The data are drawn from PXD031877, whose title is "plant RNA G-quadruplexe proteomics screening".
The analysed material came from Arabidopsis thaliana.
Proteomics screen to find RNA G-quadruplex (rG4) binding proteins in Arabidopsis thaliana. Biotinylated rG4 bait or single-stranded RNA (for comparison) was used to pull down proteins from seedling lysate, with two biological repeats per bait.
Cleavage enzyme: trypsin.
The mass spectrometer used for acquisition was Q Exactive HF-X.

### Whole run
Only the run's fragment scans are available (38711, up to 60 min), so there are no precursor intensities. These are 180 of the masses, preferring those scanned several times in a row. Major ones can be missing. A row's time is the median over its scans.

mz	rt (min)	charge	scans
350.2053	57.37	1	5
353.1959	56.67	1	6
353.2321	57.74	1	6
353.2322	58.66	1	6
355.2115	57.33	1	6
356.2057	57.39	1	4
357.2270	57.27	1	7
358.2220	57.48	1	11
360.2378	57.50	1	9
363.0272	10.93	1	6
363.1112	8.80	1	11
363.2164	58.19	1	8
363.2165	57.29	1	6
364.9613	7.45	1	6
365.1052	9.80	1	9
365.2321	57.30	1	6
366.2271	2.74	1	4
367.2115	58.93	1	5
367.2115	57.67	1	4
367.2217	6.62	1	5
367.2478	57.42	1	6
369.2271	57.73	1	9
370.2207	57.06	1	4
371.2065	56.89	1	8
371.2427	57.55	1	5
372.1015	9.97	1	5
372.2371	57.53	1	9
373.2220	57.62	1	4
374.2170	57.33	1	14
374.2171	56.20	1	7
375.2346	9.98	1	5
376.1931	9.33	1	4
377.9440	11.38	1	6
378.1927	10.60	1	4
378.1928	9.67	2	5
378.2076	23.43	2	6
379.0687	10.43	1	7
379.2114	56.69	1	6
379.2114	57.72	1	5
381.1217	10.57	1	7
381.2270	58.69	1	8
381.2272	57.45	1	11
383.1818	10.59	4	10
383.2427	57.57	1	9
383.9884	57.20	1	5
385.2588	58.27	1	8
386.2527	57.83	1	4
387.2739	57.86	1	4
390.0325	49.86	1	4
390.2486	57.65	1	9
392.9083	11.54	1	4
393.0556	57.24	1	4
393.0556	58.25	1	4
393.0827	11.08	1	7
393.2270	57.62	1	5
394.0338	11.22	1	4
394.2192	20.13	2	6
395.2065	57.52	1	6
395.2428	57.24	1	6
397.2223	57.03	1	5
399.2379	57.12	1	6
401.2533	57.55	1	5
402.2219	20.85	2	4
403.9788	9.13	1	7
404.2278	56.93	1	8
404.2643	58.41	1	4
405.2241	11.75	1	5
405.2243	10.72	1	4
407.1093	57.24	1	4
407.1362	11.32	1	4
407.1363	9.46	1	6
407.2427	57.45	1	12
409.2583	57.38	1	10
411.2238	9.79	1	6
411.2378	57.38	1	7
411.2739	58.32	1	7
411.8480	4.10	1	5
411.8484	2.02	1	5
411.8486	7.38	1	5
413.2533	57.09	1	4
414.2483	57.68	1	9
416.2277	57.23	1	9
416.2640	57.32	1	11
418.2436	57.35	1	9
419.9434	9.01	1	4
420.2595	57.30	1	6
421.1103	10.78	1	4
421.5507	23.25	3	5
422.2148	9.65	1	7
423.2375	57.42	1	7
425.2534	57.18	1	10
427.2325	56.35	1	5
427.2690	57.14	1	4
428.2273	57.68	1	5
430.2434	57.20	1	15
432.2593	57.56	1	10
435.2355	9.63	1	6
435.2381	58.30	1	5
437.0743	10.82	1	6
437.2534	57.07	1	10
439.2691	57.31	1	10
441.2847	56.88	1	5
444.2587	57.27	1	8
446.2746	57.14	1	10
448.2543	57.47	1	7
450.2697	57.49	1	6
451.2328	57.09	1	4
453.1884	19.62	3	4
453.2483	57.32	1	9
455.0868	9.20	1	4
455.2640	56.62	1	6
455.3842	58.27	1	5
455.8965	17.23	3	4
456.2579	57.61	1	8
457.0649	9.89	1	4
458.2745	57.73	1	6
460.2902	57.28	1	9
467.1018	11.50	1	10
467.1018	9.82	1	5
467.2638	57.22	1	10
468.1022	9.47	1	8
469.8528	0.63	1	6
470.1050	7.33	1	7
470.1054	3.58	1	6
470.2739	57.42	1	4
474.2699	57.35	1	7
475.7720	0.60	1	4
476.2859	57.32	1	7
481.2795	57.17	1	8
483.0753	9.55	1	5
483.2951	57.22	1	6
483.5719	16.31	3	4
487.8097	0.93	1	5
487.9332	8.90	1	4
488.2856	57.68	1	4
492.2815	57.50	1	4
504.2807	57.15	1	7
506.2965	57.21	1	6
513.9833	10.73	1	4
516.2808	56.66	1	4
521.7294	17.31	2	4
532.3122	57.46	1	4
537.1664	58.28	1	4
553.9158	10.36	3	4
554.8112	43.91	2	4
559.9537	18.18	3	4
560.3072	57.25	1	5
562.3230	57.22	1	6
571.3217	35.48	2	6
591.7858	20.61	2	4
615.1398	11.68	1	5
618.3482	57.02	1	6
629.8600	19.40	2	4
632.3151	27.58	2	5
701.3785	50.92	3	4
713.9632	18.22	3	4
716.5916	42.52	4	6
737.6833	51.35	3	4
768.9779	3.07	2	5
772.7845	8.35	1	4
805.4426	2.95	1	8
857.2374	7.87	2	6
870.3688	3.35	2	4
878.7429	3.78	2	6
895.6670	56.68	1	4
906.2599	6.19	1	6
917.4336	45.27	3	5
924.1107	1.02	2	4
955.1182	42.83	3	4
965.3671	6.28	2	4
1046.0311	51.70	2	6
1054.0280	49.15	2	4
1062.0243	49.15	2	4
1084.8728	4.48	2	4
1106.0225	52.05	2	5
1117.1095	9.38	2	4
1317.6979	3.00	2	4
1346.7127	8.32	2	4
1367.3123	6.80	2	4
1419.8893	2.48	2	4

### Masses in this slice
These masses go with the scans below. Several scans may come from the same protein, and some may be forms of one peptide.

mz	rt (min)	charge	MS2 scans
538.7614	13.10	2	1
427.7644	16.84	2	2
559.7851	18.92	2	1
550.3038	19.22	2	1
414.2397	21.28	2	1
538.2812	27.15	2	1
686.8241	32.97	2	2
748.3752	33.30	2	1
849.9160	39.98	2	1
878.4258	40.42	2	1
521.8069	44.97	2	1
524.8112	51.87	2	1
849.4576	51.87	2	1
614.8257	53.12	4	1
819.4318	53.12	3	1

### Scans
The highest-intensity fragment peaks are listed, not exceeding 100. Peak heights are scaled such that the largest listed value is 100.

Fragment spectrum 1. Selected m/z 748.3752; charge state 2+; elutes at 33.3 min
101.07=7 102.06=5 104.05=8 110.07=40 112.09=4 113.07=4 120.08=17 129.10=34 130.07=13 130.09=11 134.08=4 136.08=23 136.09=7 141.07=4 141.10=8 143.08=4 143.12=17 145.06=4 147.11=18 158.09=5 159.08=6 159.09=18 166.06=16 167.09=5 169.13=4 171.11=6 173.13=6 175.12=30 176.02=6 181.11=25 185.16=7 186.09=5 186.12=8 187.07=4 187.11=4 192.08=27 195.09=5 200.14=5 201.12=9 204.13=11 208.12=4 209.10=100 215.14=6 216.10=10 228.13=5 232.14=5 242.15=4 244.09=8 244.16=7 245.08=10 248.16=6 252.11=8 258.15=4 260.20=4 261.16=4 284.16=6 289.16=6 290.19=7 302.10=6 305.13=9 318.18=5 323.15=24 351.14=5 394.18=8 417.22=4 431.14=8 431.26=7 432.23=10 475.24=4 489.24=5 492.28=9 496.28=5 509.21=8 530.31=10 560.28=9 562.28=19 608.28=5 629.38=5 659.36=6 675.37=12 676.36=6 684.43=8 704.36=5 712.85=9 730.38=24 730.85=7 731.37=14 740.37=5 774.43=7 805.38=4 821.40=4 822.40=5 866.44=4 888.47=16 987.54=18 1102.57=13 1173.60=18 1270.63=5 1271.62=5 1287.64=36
Ion assignments: 175.12 -> y1; 289.16 -> y2; 475.24 -> y3; 562.28 -> y4; 675.37 -> y5; 774.43 -> y6; 888.47 -> y7; 987.54 -> y8; 1102.57 -> y9; 1173.60 -> y10; 1287.64 -> y11; 712.85 -> y12(2+); 209.10 -> b2; 323.15 -> b3; 394.18 -> b4; 509.21 -> b5; 608.28 -> b6; 821.40 -> b8; 158.09 -> y1-NH3; 1270.63 -> y11-NH3; 305.13 -> b3-H2O; 181.11 -> a2; 159.08 -> internal AD-CO; 173.13 -> internal IS-CO; 186.09 -> internal NA; 187.07 -> internal AD; 201.12 -> internal IS; 252.11 -> internal HN; 110.07 -> immonium H; 112.09 -> immonium R-NH3; 159.09 -> immonium W; 1271.62 -> y11-NH3 isotope
Top candidate: AHNADVNVISWNR (confident, 99%)
Source protein: Protein HEAT STRESS TOLERANT DWD 1 (HTD1, Q9ZUN8)

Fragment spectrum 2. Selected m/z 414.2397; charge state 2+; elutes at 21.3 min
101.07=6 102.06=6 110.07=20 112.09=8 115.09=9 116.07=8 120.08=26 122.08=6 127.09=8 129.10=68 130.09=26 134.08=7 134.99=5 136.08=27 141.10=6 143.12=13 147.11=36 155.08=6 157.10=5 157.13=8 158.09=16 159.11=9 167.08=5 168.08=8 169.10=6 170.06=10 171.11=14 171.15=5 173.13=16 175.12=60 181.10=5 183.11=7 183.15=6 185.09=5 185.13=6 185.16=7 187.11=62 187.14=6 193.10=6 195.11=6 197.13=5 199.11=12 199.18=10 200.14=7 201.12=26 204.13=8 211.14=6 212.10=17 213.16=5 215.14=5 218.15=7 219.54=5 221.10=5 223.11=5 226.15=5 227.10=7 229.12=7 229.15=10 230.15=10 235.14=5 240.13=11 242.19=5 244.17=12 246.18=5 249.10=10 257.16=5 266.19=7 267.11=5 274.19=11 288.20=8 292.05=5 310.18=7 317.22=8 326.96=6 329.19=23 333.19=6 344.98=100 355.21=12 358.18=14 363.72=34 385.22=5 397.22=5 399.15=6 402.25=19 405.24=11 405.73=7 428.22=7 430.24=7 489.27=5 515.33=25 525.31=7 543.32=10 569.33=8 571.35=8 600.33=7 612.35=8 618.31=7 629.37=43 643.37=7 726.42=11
Ion assignments: 175.12 -> y1; 274.19 -> y2; 402.25 -> y3; 515.33 -> y4; 629.37 -> y5; 726.42 -> y6; 363.72 -> y6(2+); 199.11 -> b2; 158.09 -> y1-NH3; 257.16 -> y2-NH3; 385.22 -> y3-NH3; 612.35 -> y5-NH3; 355.21 -> y6-NH3(2+); 181.10 -> b2-H2O; 171.11 -> a2; 405.24 -> precursor-H2O(2+); 405.73 -> precursor-NH3(2+); 101.07 -> immonium Q; 112.09 -> immonium R-NH3
Top candidate: TPNIQVR (confident, 99%)
Source protein: Protein HEAT STRESS TOLERANT DWD 1 (HTD1, Q9ZUN8)

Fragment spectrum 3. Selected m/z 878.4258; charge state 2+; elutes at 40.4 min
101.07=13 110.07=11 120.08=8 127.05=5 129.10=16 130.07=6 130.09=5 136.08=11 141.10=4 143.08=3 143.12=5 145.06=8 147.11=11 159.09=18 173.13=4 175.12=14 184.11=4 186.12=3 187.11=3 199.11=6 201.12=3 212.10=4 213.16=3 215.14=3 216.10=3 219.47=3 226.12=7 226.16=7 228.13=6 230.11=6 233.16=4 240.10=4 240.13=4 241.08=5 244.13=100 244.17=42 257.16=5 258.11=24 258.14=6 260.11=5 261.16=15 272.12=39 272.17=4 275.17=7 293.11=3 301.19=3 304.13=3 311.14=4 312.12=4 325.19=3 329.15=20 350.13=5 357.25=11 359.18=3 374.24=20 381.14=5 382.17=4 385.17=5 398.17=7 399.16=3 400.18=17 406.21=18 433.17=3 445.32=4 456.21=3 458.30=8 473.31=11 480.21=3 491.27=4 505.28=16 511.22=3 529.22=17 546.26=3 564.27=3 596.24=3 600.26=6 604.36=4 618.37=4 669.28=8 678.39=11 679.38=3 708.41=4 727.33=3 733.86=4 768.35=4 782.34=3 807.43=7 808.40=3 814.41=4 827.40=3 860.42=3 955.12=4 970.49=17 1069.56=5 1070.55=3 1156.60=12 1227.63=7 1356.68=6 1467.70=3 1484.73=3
Ion assignments: 147.11 -> y1; 244.17 -> y2; 357.25 -> y3; 458.30 -> y4; 678.39 -> y6; 807.43 -> y7; 970.49 -> y8; 1069.56 -> y9; 1156.60 -> y10; 1227.63 -> y11; 1356.68 -> y12; 1484.73 -> y13; 272.12 -> b2; 400.18 -> b3; 529.22 -> b4; 600.26 -> b5; 129.10 -> y1-H2O; 130.09 -> y1-NH3; 226.16 -> y2-H2O; 1467.70 -> y13-NH3; 733.86 -> y13-H2O(2+); 382.17 -> b3-H2O; 511.22 -> b4-H2O; 669.28 -> b6-H2O; 768.35 -> b7-H2O; 145.06 -> a1; 244.13 -> a2; 187.11 -> internal SV; 215.14 -> internal TL; 228.13 -> internal VQ; 230.11 -> internal QE-CO; 240.10 -> internal QE-H2O; 240.13 -> internal ASV-H2O; 258.11 -> internal QE; 258.14 -> internal ASV; 293.11 -> internal YE; 311.14 -> internal QEA-H2O; 329.15 -> internal QEA; 350.13 -> internal YEG; 101.07 -> immonium Q; 136.08 -> immonium Y
Top candidate: [Carbamidomethyl]-DVQEASVYEGYTLPK (possible, 60%); D[Carbamidomethyl]VQEASVYEGYTLPK (unlikely, 10%)
Source protein: Small ribosomal subunit protein eS26y (RPS26A, P49206) (or a close relative), if the peptide is right

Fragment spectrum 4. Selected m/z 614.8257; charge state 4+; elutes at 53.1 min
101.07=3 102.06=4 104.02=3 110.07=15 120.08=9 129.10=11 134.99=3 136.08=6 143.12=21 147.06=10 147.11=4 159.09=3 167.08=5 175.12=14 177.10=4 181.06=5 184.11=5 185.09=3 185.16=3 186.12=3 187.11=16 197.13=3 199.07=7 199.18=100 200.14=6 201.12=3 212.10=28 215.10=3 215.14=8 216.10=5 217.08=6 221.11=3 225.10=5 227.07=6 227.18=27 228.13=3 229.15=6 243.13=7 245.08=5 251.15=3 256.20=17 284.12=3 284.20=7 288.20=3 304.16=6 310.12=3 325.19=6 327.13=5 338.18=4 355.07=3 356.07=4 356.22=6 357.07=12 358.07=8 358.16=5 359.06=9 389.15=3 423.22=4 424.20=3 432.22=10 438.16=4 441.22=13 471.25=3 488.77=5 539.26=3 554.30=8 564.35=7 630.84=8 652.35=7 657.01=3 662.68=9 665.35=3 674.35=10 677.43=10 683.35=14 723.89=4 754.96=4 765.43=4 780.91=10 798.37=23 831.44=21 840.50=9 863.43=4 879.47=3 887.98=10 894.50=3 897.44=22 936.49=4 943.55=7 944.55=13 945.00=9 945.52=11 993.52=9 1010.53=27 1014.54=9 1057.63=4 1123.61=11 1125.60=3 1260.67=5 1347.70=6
Ion assignments: 175.12 -> y1; 304.16 -> y2; 441.22 -> y3; 221.11 -> y3(2+); 554.30 -> y4; 683.35 -> y5; 798.37 -> y6; 897.44 -> y7; 1123.61 -> y9; 1260.67 -> y10; 630.84 -> y10(2+); 1347.70 -> y11; 674.35 -> y11(2+); 780.91 -> y13(2+); 831.44 -> y14(2+); 887.98 -> y15(2+); 945.00 -> y16(2+); 993.52 -> y17(2+); 662.68 -> y17(3+); 227.18 -> b2; 356.22 -> b3; 471.25 -> b4; 1010.53 -> b9; 723.89 -> b13(2+); 423.22 -> y3-H2O; 879.47 -> y15-NH3(2+); 936.49 -> y16-NH3(2+); 199.18 -> a2; 184.11 -> internal PN-CO; 187.11 -> internal VS; 197.13 -> internal LT-H2O; 200.14 -> internal NL-CO; 212.10 -> internal PN; 215.10 -> internal VD; 215.14 -> internal LT; 216.10 -> internal TN; 217.08 -> internal ED-CO; 225.10 -> internal SH; 227.07 -> internal ED-H2O; 228.13 -> internal NL; 243.13 -> internal IE; 245.08 -> internal ED; 251.15 -> internal HL; 325.19 -> internal PNL; 327.13 -> internal DPN; 338.18 -> internal SHL; 358.16 -> internal IED; 102.06 -> immonium E; 110.07 -> immonium H
Top candidate: LIEDPNLTNVSHLLVDEIHER (confident, 99%)
Source protein: DExH-box ATP-dependent RNA helicase DExH1 (At2g35920, F4ILR7)

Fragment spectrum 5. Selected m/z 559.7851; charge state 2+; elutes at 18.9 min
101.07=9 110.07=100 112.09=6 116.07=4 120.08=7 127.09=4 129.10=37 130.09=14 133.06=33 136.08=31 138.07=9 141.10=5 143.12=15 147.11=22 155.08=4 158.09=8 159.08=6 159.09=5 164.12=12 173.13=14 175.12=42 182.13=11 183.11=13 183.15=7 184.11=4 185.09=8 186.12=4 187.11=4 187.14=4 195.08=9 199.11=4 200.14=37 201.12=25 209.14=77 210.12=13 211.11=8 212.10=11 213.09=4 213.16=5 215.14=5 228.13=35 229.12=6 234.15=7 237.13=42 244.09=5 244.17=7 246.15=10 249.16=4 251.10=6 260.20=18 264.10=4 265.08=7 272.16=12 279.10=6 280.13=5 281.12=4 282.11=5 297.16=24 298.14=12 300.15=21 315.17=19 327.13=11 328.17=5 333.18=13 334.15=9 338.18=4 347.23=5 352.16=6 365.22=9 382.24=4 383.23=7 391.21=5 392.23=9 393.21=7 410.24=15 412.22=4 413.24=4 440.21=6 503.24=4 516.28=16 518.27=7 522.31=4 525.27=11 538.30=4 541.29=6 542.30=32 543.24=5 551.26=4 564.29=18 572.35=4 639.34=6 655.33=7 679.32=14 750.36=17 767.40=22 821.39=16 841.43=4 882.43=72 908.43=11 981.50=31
Ion assignments: 175.12 -> y1; 338.18 -> y2; 538.30 -> y4; 639.34 -> y5; 767.40 -> y6; 882.43 -> y7; 981.50 -> y8; 237.13 -> b2; 352.16 -> b3; 158.09 -> y1-NH3; 334.15 -> b3-H2O; 209.14 -> a2; 551.26 -> precursor-NH3(2+); 101.07 -> immonium Q; 110.07 -> immonium H; 112.09 -> immonium R-NH3; 136.08 -> immonium Y
Top candidate: HVDQTLSYR (confident, 99%)
Source protein: Subtilisin-like protease SBT1.2 (SBT1.2, O64495)

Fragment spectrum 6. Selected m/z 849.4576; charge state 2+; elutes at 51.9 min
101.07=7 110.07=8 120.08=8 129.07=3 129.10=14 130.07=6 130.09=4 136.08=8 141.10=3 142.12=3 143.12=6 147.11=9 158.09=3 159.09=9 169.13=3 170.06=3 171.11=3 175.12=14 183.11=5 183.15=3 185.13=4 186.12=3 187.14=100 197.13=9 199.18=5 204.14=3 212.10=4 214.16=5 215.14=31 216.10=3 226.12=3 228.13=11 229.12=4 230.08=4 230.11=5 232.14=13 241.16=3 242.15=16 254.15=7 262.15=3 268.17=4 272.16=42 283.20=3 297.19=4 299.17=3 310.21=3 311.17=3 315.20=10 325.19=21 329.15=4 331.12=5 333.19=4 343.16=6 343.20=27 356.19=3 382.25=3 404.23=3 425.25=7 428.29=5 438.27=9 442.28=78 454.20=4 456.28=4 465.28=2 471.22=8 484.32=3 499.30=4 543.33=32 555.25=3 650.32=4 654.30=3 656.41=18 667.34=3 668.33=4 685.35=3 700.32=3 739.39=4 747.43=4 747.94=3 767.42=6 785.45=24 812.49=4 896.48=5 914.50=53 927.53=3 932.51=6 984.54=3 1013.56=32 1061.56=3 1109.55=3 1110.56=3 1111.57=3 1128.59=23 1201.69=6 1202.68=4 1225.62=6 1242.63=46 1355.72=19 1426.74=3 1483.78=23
Ion assignments: 175.12 -> y1; 232.14 -> y2; 442.28 -> y4; 543.33 -> y5; 656.41 -> y6; 785.45 -> y7; 914.50 -> y8; 1013.56 -> y9; 1128.59 -> y10; 1242.63 -> y11; 1355.72 -> y12; 1483.78 -> y14; 215.14 -> b2; 272.16 -> b3; 343.20 -> b4; 456.28 -> b5; 685.35 -> b7; 158.09 -> y1-NH3; 425.25 -> y4-NH3; 896.48 -> y8-H2O; 1111.57 -> y10-NH3; 197.13 -> b2-H2O; 254.15 -> b3-H2O; 325.19 -> b4-H2O; 438.27 -> b5-H2O; 667.34 -> b7-H2O; 668.33 -> b7-NH3; 187.14 -> a2; 315.20 -> a4; 428.29 -> a5; 101.07 -> internal GA-CO; 129.07 -> internal GA; 143.12 -> internal IG-CO; 171.11 -> internal IG; 185.13 -> internal AL; 228.13 -> internal LN; 229.12 -> internal VE; 230.08 -> internal ND; 242.15 -> internal IGA; 268.17 -> internal PLG; 299.17 -> internal ALN; 329.15 -> internal NDV; 343.16 -> internal LND; 356.19 -> internal GALN
Top candidate: TIGALNDVEELTPLGR (confident, 99%)
Source protein: DExH-box ATP-dependent RNA helicase DExH1 (At2g35920, F4ILR7)

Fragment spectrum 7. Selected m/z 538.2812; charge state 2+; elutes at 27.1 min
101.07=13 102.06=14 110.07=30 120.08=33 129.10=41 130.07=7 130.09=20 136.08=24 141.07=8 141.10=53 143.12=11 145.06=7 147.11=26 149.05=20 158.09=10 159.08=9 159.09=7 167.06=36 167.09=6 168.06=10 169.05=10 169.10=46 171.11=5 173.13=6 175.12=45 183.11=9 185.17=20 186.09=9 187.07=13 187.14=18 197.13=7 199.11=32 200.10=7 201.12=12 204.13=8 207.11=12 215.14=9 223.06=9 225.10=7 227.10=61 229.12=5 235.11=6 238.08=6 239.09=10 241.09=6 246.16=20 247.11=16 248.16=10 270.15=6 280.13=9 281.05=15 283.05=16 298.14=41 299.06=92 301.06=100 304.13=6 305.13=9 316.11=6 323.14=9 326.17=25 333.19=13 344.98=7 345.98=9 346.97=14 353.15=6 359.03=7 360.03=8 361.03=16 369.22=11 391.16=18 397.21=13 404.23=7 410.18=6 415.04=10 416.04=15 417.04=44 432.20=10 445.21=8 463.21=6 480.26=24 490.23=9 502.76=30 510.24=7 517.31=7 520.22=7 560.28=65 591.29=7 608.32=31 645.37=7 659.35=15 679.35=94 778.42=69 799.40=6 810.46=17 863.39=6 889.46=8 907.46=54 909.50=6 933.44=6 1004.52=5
Ion assignments: 175.12 -> y1; 246.16 -> y2; 333.19 -> y3; 480.26 -> y4; 608.32 -> y5; 679.35 -> y6; 778.42 -> y7; 907.46 -> y8; 1004.52 -> y9; 502.76 -> y9(2+); 169.10 -> b2; 298.14 -> b3; 397.21 -> b4; 158.09 -> y1-NH3; 591.29 -> y5-NH3; 889.46 -> y8-H2O; 280.13 -> b3-H2O; 141.10 -> a2; 270.15 -> a3; 369.22 -> a4; 326.17 -> internal PEV; 101.07 -> immonium Q; 102.06 -> immonium E; 120.08 -> immonium F
Top candidate: APEVAQFSAR (confident, 99%)
Source protein: Subtilisin-like protease SBT1.2 (SBT1.2, O64495)

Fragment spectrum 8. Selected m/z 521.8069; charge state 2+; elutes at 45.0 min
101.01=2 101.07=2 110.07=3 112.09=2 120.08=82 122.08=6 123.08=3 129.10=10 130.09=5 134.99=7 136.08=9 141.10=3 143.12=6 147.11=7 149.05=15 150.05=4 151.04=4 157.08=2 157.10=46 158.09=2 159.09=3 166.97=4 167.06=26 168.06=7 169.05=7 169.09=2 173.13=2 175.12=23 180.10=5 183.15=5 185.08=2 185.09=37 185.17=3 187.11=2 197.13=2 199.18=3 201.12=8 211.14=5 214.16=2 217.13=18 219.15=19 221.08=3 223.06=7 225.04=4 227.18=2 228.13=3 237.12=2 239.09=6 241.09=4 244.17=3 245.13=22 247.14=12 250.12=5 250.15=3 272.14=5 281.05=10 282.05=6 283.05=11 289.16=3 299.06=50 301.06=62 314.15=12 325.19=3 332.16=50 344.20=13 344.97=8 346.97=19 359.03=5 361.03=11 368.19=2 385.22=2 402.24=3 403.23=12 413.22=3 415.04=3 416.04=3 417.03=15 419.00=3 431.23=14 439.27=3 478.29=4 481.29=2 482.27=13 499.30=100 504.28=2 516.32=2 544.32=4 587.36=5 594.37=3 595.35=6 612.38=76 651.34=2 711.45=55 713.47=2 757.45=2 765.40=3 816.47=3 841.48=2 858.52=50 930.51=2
Ion assignments: 175.12 -> y1; 289.16 -> y2; 402.24 -> y3; 499.30 -> y4; 250.15 -> y4(2+); 612.38 -> y5; 711.45 -> y6; 858.52 -> y7; 478.29 -> y8(2+); 185.09 -> b2; 332.16 -> b3; 431.23 -> b4; 544.32 -> b5; 158.09 -> y1-NH3; 272.14 -> y2-NH3; 385.22 -> y3-NH3; 481.29 -> y4-H2O; 482.27 -> y4-NH3; 595.35 -> y5-NH3; 314.15 -> b3-H2O; 413.22 -> b4-H2O; 157.10 -> a2; 403.23 -> a4; 516.32 -> a5; 183.15 -> internal LP-CO; 211.14 -> internal LP; 217.13 -> internal PF-CO; 219.15 -> internal FV-CO; 228.13 -> internal LN; 245.13 -> internal PF; 247.14 -> internal FV; 325.19 -> internal PLN; 344.20 -> internal PFV; 112.09 -> immonium R-NH3; 120.08 -> immonium F
Top candidate: SPFVLPLNR (confident, 99%)
Source protein: DExH-box ATP-dependent RNA helicase DExH1 (At2g35920, F4ILR7)

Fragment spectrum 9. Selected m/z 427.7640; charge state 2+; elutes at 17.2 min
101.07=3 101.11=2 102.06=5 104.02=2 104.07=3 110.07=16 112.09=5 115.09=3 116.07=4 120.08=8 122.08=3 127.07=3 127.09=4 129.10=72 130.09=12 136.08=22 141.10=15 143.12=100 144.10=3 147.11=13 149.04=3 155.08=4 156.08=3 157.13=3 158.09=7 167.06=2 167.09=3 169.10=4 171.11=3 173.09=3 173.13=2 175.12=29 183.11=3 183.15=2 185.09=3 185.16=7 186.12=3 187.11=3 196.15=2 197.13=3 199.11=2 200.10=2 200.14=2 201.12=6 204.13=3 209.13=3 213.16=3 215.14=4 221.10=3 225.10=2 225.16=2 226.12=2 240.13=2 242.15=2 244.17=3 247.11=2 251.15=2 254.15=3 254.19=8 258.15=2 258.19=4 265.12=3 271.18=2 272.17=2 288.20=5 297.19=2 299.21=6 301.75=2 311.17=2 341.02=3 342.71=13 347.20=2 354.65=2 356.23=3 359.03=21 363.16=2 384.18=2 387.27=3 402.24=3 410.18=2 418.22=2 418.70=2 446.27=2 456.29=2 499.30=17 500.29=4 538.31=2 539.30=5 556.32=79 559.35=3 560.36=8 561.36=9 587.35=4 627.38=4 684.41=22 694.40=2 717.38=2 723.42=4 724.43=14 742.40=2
Ion assignments: 175.12 -> y1; 402.24 -> y4; 499.30 -> y5; 556.32 -> y6; 684.41 -> y7; 342.71 -> y7(2+); 171.11 -> b1; 299.21 -> b2; 356.23 -> b3; 158.09 -> y1-NH3; 539.30 -> y6-NH3; 143.12 -> a1; 101.11 -> immonium K; 112.09 -> immonium R-NH3
Top candidate: [Carbamidomethyl]-IKGPGLGR (likely, 80%)
Source protein: Small ribosomal subunit protein uS11c (rps11, P56802), if the peptide is right

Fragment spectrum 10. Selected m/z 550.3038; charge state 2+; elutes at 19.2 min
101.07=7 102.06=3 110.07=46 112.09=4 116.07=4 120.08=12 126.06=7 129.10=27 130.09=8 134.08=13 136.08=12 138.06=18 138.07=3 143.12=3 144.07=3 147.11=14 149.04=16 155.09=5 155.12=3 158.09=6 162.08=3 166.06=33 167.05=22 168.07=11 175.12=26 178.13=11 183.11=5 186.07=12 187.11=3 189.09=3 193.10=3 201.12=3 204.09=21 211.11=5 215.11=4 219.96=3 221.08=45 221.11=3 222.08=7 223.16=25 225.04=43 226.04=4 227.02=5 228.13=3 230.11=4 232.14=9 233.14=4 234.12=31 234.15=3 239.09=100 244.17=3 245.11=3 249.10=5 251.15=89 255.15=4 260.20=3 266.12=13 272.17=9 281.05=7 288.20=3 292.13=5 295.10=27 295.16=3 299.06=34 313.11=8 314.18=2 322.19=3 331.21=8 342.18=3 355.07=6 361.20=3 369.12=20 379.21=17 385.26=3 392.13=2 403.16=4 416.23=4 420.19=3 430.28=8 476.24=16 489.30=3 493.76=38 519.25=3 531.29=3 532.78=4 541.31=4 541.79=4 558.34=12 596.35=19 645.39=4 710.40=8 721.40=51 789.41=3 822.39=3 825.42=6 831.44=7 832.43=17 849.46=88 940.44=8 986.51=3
Ion assignments: 175.12 -> y1; 232.14 -> y2; 331.21 -> y3; 430.28 -> y4; 558.34 -> y5; 721.40 -> y6; 849.46 -> y7; 986.51 -> y8; 493.76 -> y8(2+); 251.15 -> b2; 379.21 -> b3; 158.09 -> y1-NH3; 215.11 -> y2-NH3; 314.18 -> y3-NH3; 832.43 -> y7-NH3; 233.14 -> b2-H2O; 223.16 -> a2; 541.79 -> precursor-NH3(2+); 420.19 -> internal QYQ; 101.07 -> immonium Q; 110.07 -> immonium H; 112.09 -> immonium R-NH3; 136.08 -> immonium Y
Top candidate: LHQYQVVGR (confident, 99%)
Source protein: Large ribosomal subunit protein eL20w (RPL18AD, Q8L7K0)

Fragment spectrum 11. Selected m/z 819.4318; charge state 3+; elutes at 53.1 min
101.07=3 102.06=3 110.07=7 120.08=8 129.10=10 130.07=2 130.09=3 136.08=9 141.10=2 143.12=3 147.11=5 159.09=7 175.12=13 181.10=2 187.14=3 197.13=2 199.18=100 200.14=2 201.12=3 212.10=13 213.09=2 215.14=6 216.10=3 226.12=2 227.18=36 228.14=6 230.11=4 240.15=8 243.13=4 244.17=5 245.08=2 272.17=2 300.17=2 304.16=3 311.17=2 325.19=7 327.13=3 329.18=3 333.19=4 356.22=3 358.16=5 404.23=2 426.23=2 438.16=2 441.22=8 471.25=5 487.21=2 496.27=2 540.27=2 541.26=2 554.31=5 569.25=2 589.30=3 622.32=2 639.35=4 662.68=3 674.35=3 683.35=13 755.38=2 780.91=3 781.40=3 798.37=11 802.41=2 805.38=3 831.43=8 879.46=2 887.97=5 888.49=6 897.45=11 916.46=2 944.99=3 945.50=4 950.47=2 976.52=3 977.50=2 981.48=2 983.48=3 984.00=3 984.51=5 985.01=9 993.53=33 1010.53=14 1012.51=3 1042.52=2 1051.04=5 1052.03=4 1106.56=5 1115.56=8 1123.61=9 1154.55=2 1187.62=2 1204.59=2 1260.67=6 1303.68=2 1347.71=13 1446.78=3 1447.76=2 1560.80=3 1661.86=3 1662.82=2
The same neutral mass as scan 4, in a different charge state and at about the same time. The peaks in common include that scan's y10, y11, y11(2+), y13(2+), y14(2+), y15(2+), y16(2+) and y17(2+).
Ion assignments: 175.12 -> y1; 304.16 -> y2; 441.22 -> y3; 554.31 -> y4; 683.35 -> y5; 798.37 -> y6; 897.45 -> y7; 1123.61 -> y9; 1260.67 -> y10; 1347.71 -> y11; 674.35 -> y11(2+); 1560.80 -> y13; 780.91 -> y13(2+); 1661.86 -> y14; 831.43 -> y14(2+); 887.97 -> y15(2+); 944.99 -> y16(2+); 993.53 -> y17(2+); 1051.04 -> y18(2+); 1115.56 -> y19(2+); 227.18 -> b2; 356.22 -> b3; 471.25 -> b4; 1010.53 -> b9; 1446.78 -> b13; 622.32 -> y10-NH3(2+); 985.01 -> y17-NH3(2+); 1042.52 -> y18-NH3(2+); 1106.56 -> y19-H2O(2+); 199.18 -> a2; 187.14 -> internal LT-CO; 197.13 -> internal LT-H2O; 200.14 -> internal NL-CO; 212.10 -> internal PN; 213.09 -> internal DP; 215.14 -> internal LT; 216.10 -> internal TN; 228.14 -> internal NL; 243.13 -> internal IE; 245.08 -> internal ED; 311.17 -> internal NLT-H2O; 325.19 -> internal PNL; 327.13 -> internal DPN; 329.18 -> internal NLT; 358.16 -> internal IED; 426.23 -> internal PNLT; 639.35 -> internal PNLTNV; 102.06 -> immonium E; 110.07 -> immonium H
Top candidate: LIEDPNLTNVSHLLVDEIHER (confident, 99%)
Source protein: DExH-box ATP-dependent RNA helicase DExH1 (At2g35920, F4ILR7)

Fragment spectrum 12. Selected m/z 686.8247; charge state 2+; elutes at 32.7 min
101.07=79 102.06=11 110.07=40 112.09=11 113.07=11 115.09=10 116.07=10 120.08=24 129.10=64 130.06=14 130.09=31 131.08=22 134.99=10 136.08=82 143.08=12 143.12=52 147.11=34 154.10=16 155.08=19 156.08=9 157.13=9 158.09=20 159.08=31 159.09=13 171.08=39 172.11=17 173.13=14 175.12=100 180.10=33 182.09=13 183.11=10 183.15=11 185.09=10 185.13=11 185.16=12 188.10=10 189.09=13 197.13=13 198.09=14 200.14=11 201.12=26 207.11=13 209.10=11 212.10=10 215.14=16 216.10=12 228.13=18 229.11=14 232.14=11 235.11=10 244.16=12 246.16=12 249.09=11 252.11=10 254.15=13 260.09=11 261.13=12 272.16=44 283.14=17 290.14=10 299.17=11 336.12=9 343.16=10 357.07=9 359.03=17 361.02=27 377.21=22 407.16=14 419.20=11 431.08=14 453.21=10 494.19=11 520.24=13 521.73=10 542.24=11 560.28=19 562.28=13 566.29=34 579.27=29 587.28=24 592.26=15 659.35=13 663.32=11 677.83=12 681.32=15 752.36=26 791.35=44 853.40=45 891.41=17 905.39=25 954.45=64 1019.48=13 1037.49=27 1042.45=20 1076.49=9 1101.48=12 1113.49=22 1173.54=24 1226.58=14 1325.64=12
Ion assignments: 175.12 -> y1; 290.14 -> y2; 453.21 -> y3; 566.29 -> y4; 681.32 -> y5; 752.36 -> y6; 853.40 -> y7; 954.45 -> y8; 1101.48 -> y9; 159.08 -> b2; 272.16 -> b3; 419.20 -> b4; 520.24 -> b5; 158.09 -> y1-NH3; 1037.49 -> y9-CH4SO; 542.24 -> y9-H2O(2+); 254.15 -> b3-H2O; 131.08 -> a2; 244.16 -> a3; 112.09 -> immonium R-NH3; 136.08 -> immonium Y
Top candidate: SALM[Oxidation]TTADLYDR (confident, 99%)
Source protein: Subtilisin-like protease SBT1.2 (SBT1.2, O64495)

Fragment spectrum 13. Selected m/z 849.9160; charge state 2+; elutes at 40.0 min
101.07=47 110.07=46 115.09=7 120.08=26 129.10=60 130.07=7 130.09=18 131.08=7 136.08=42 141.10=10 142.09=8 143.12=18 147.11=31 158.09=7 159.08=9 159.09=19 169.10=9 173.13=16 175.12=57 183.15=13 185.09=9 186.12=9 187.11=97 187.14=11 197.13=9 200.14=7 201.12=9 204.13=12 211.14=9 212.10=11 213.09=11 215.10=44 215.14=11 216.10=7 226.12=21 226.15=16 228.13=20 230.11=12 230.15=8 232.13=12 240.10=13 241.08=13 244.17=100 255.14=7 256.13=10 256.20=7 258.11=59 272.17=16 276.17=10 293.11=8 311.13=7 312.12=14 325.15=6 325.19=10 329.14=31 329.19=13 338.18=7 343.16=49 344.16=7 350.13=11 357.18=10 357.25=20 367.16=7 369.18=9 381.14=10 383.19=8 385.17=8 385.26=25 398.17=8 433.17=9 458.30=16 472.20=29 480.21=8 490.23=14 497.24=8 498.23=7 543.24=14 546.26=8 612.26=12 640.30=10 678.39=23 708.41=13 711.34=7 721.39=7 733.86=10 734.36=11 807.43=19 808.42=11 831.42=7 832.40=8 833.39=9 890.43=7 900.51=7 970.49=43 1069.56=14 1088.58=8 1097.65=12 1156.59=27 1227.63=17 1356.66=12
Ion assignments: 147.11 -> y1; 244.17 -> y2; 357.25 -> y3; 458.30 -> y4; 678.39 -> y6; 807.43 -> y7; 970.49 -> y8; 1069.56 -> y9; 1156.59 -> y10; 1227.63 -> y11; 1356.66 -> y12; 215.10 -> b2; 343.16 -> b3; 472.20 -> b4; 543.24 -> b5; 129.10 -> y1-H2O; 130.09 -> y1-NH3; 226.15 -> y2-H2O; 733.86 -> y13-H2O(2+); 325.15 -> b3-H2O; 612.26 -> b6-H2O; 711.34 -> b7-H2O; 187.11 -> a2; 311.13 -> internal QEA-H2O; 329.14 -> internal QEA; 350.13 -> internal YEG; 357.18 -> internal VQE; 101.07 -> immonium Q; 136.08 -> immonium Y; 734.36 -> y13-H2O(2+) isotope
Top candidate: DVQEASVYEGYTLPK (confident, 99%)
Source protein: Small ribosomal subunit protein eS26y (RPS26A, P49206) (or a close relative)

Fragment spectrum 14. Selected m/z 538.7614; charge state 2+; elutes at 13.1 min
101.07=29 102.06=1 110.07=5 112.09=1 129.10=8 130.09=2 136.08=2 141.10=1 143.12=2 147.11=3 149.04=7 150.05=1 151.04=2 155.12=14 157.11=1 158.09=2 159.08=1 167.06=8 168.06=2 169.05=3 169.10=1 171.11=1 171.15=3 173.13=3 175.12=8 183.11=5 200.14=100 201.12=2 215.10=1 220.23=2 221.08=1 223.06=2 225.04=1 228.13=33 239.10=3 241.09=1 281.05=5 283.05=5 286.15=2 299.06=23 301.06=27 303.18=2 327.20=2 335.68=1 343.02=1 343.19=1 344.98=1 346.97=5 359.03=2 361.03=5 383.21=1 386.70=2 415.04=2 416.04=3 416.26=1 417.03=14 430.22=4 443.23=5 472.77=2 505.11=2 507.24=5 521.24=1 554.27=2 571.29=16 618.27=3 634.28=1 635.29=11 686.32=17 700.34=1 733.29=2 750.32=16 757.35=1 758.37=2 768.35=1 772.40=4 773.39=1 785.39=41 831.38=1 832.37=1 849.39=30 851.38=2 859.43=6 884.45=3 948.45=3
Ion assignments: 175.12 -> y1; 303.18 -> y2; 507.24 -> y4; 635.29 -> y5; 750.32 -> y6; 849.39 -> y7; 948.45 -> y8; 228.13 -> b2; 327.20 -> b3; 157.11 -> y1-H2O; 158.09 -> y1-NH3; 286.15 -> y2-NH3; 443.23 -> y4-CH4SO; 571.29 -> y5-CH4SO; 618.27 -> y5-NH3; 686.32 -> y6-CH4SO; 733.29 -> y6-NH3; 785.39 -> y7-CH4SO; 831.38 -> y7-H2O; 832.37 -> y7-NH3; 884.45 -> y8-CH4SO; 101.07 -> a1; 200.14 -> a2; 215.10 -> internal VD; 112.09 -> immonium R-NH3
Top candidate: [Carbamidomethyl]-AVVDQGM[Oxidation]QR (probable, 85%)
Source protein: Small ribosomal subunit protein uS11c (rps11, P56802)

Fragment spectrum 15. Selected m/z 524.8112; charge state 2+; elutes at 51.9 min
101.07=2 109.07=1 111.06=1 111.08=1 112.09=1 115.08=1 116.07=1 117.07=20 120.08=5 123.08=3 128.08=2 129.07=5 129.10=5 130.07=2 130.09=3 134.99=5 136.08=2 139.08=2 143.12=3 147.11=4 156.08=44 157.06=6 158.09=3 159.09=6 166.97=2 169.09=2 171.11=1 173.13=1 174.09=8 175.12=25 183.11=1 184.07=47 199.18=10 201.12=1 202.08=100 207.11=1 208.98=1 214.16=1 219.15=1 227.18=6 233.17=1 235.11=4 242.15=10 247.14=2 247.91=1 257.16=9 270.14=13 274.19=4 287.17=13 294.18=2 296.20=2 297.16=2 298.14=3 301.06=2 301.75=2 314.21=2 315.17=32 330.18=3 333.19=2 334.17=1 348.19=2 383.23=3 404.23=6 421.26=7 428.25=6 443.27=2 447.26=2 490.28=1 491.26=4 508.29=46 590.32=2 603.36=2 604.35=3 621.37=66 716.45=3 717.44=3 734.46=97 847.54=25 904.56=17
Ion assignments: 175.12 -> y1; 274.19 -> y2; 421.26 -> y3; 508.29 -> y4; 621.37 -> y5; 734.46 -> y6; 847.54 -> y7; 904.56 -> y8; 202.08 -> b2; 315.17 -> b3; 428.25 -> b4; 158.09 -> y1-NH3; 257.16 -> y2-NH3; 404.23 -> y3-NH3; 490.28 -> y4-H2O; 491.26 -> y4-NH3; 603.36 -> y5-H2O; 604.35 -> y5-NH3; 716.45 -> y6-H2O; 717.44 -> y6-NH3; 184.07 -> b2-H2O; 297.16 -> b3-H2O; 117.07 -> a1; 174.09 -> a2; 287.17 -> a3; 143.12 -> internal GI-CO; 171.11 -> internal GI; 173.13 -> internal LS-CO; 183.11 -> internal LS-H2O; 199.18 -> internal IL-CO; 201.12 -> internal LS; 207.11 -> internal SF-CO; 219.15 -> internal FV-CO; 227.18 -> internal IL; 235.11 -> internal SF; 247.14 -> internal FV; 296.20 -> internal LLS-H2O; 314.21 -> internal LLS; 330.18 -> internal LSF-H2O; 334.17 -> internal SFV; 348.19 -> internal LSF; 447.26 -> internal LSFV; 112.09 -> immonium R-NH3; 120.08 -> immonium F
Top candidate: [Carbamidomethyl]-SGILLSFVR (probable, 90%)
Source protein: Small ribosomal subunit protein uS11c (rps11, P56802)

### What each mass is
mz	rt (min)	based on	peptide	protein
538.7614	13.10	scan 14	[Carbamidomethyl]-AVVDQGM[Oxidation]QR	rps11
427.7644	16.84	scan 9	[Carbamidomethyl]-IKGPGLGR (uncertain)	rps11, if the peptide is right
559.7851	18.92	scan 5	HVDQTLSYR	SBT1.2
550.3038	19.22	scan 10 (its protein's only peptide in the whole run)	LHQYQVVGR	RPL18AD (rests on one peptide)
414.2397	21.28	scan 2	TPNIQVR	HTD1
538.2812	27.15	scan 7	APEVAQFSAR	SBT1.2
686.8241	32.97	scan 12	SALM[Oxidation]TTADLYDR	SBT1.2
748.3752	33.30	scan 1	AHNADVNVISWNR	HTD1
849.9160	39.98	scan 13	DVQEASVYEGYTLPK	RPS26A (or a close relative)
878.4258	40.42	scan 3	[Carbamidomethyl]-DVQEASVYEGYTLPK (uncertain)	RPS26A (or a close relative), if the peptide is right
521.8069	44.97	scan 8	SPFVLPLNR	At2g35920
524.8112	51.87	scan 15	[Carbamidomethyl]-SGILLSFVR	rps11
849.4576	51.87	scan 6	TIGALNDVEELTPLGR	At2g35920
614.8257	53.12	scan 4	LIEDPNLTNVSHLLVDEIHER	At2g35920
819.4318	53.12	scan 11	LIEDPNLTNVSHLLVDEIHER	At2g35920

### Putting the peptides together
- Scans 1 and 2: 2 peptides of Protein HEAT STRESS TOLERANT DWD 1 (HTD1, Q9ZUN8). These scans cover residues 148-154 and 311-323 of its 469 residues.
- Scans 4, 6, 8 and 11: 3 peptides of DExH-box ATP-dependent RNA helicase DExH1 (At2g35920, F4ILR7). These scans cover residues 337-357, 692-707 and 745-753 of its 995 residues.
- Scans 5, 7 and 12: 3 peptides of Subtilisin-like protease SBT1.2 (SBT1.2, O64495). These scans cover residues 493-502, 579-590 and 722-730 of its 775 residues.
- Scans 14 and 15: 2 peptides of Small ribosomal subunit protein uS11c (rps11, P56802). These scans cover residues 82-90 and 112-120 of its 138 residues. Scan 9 may belong here too.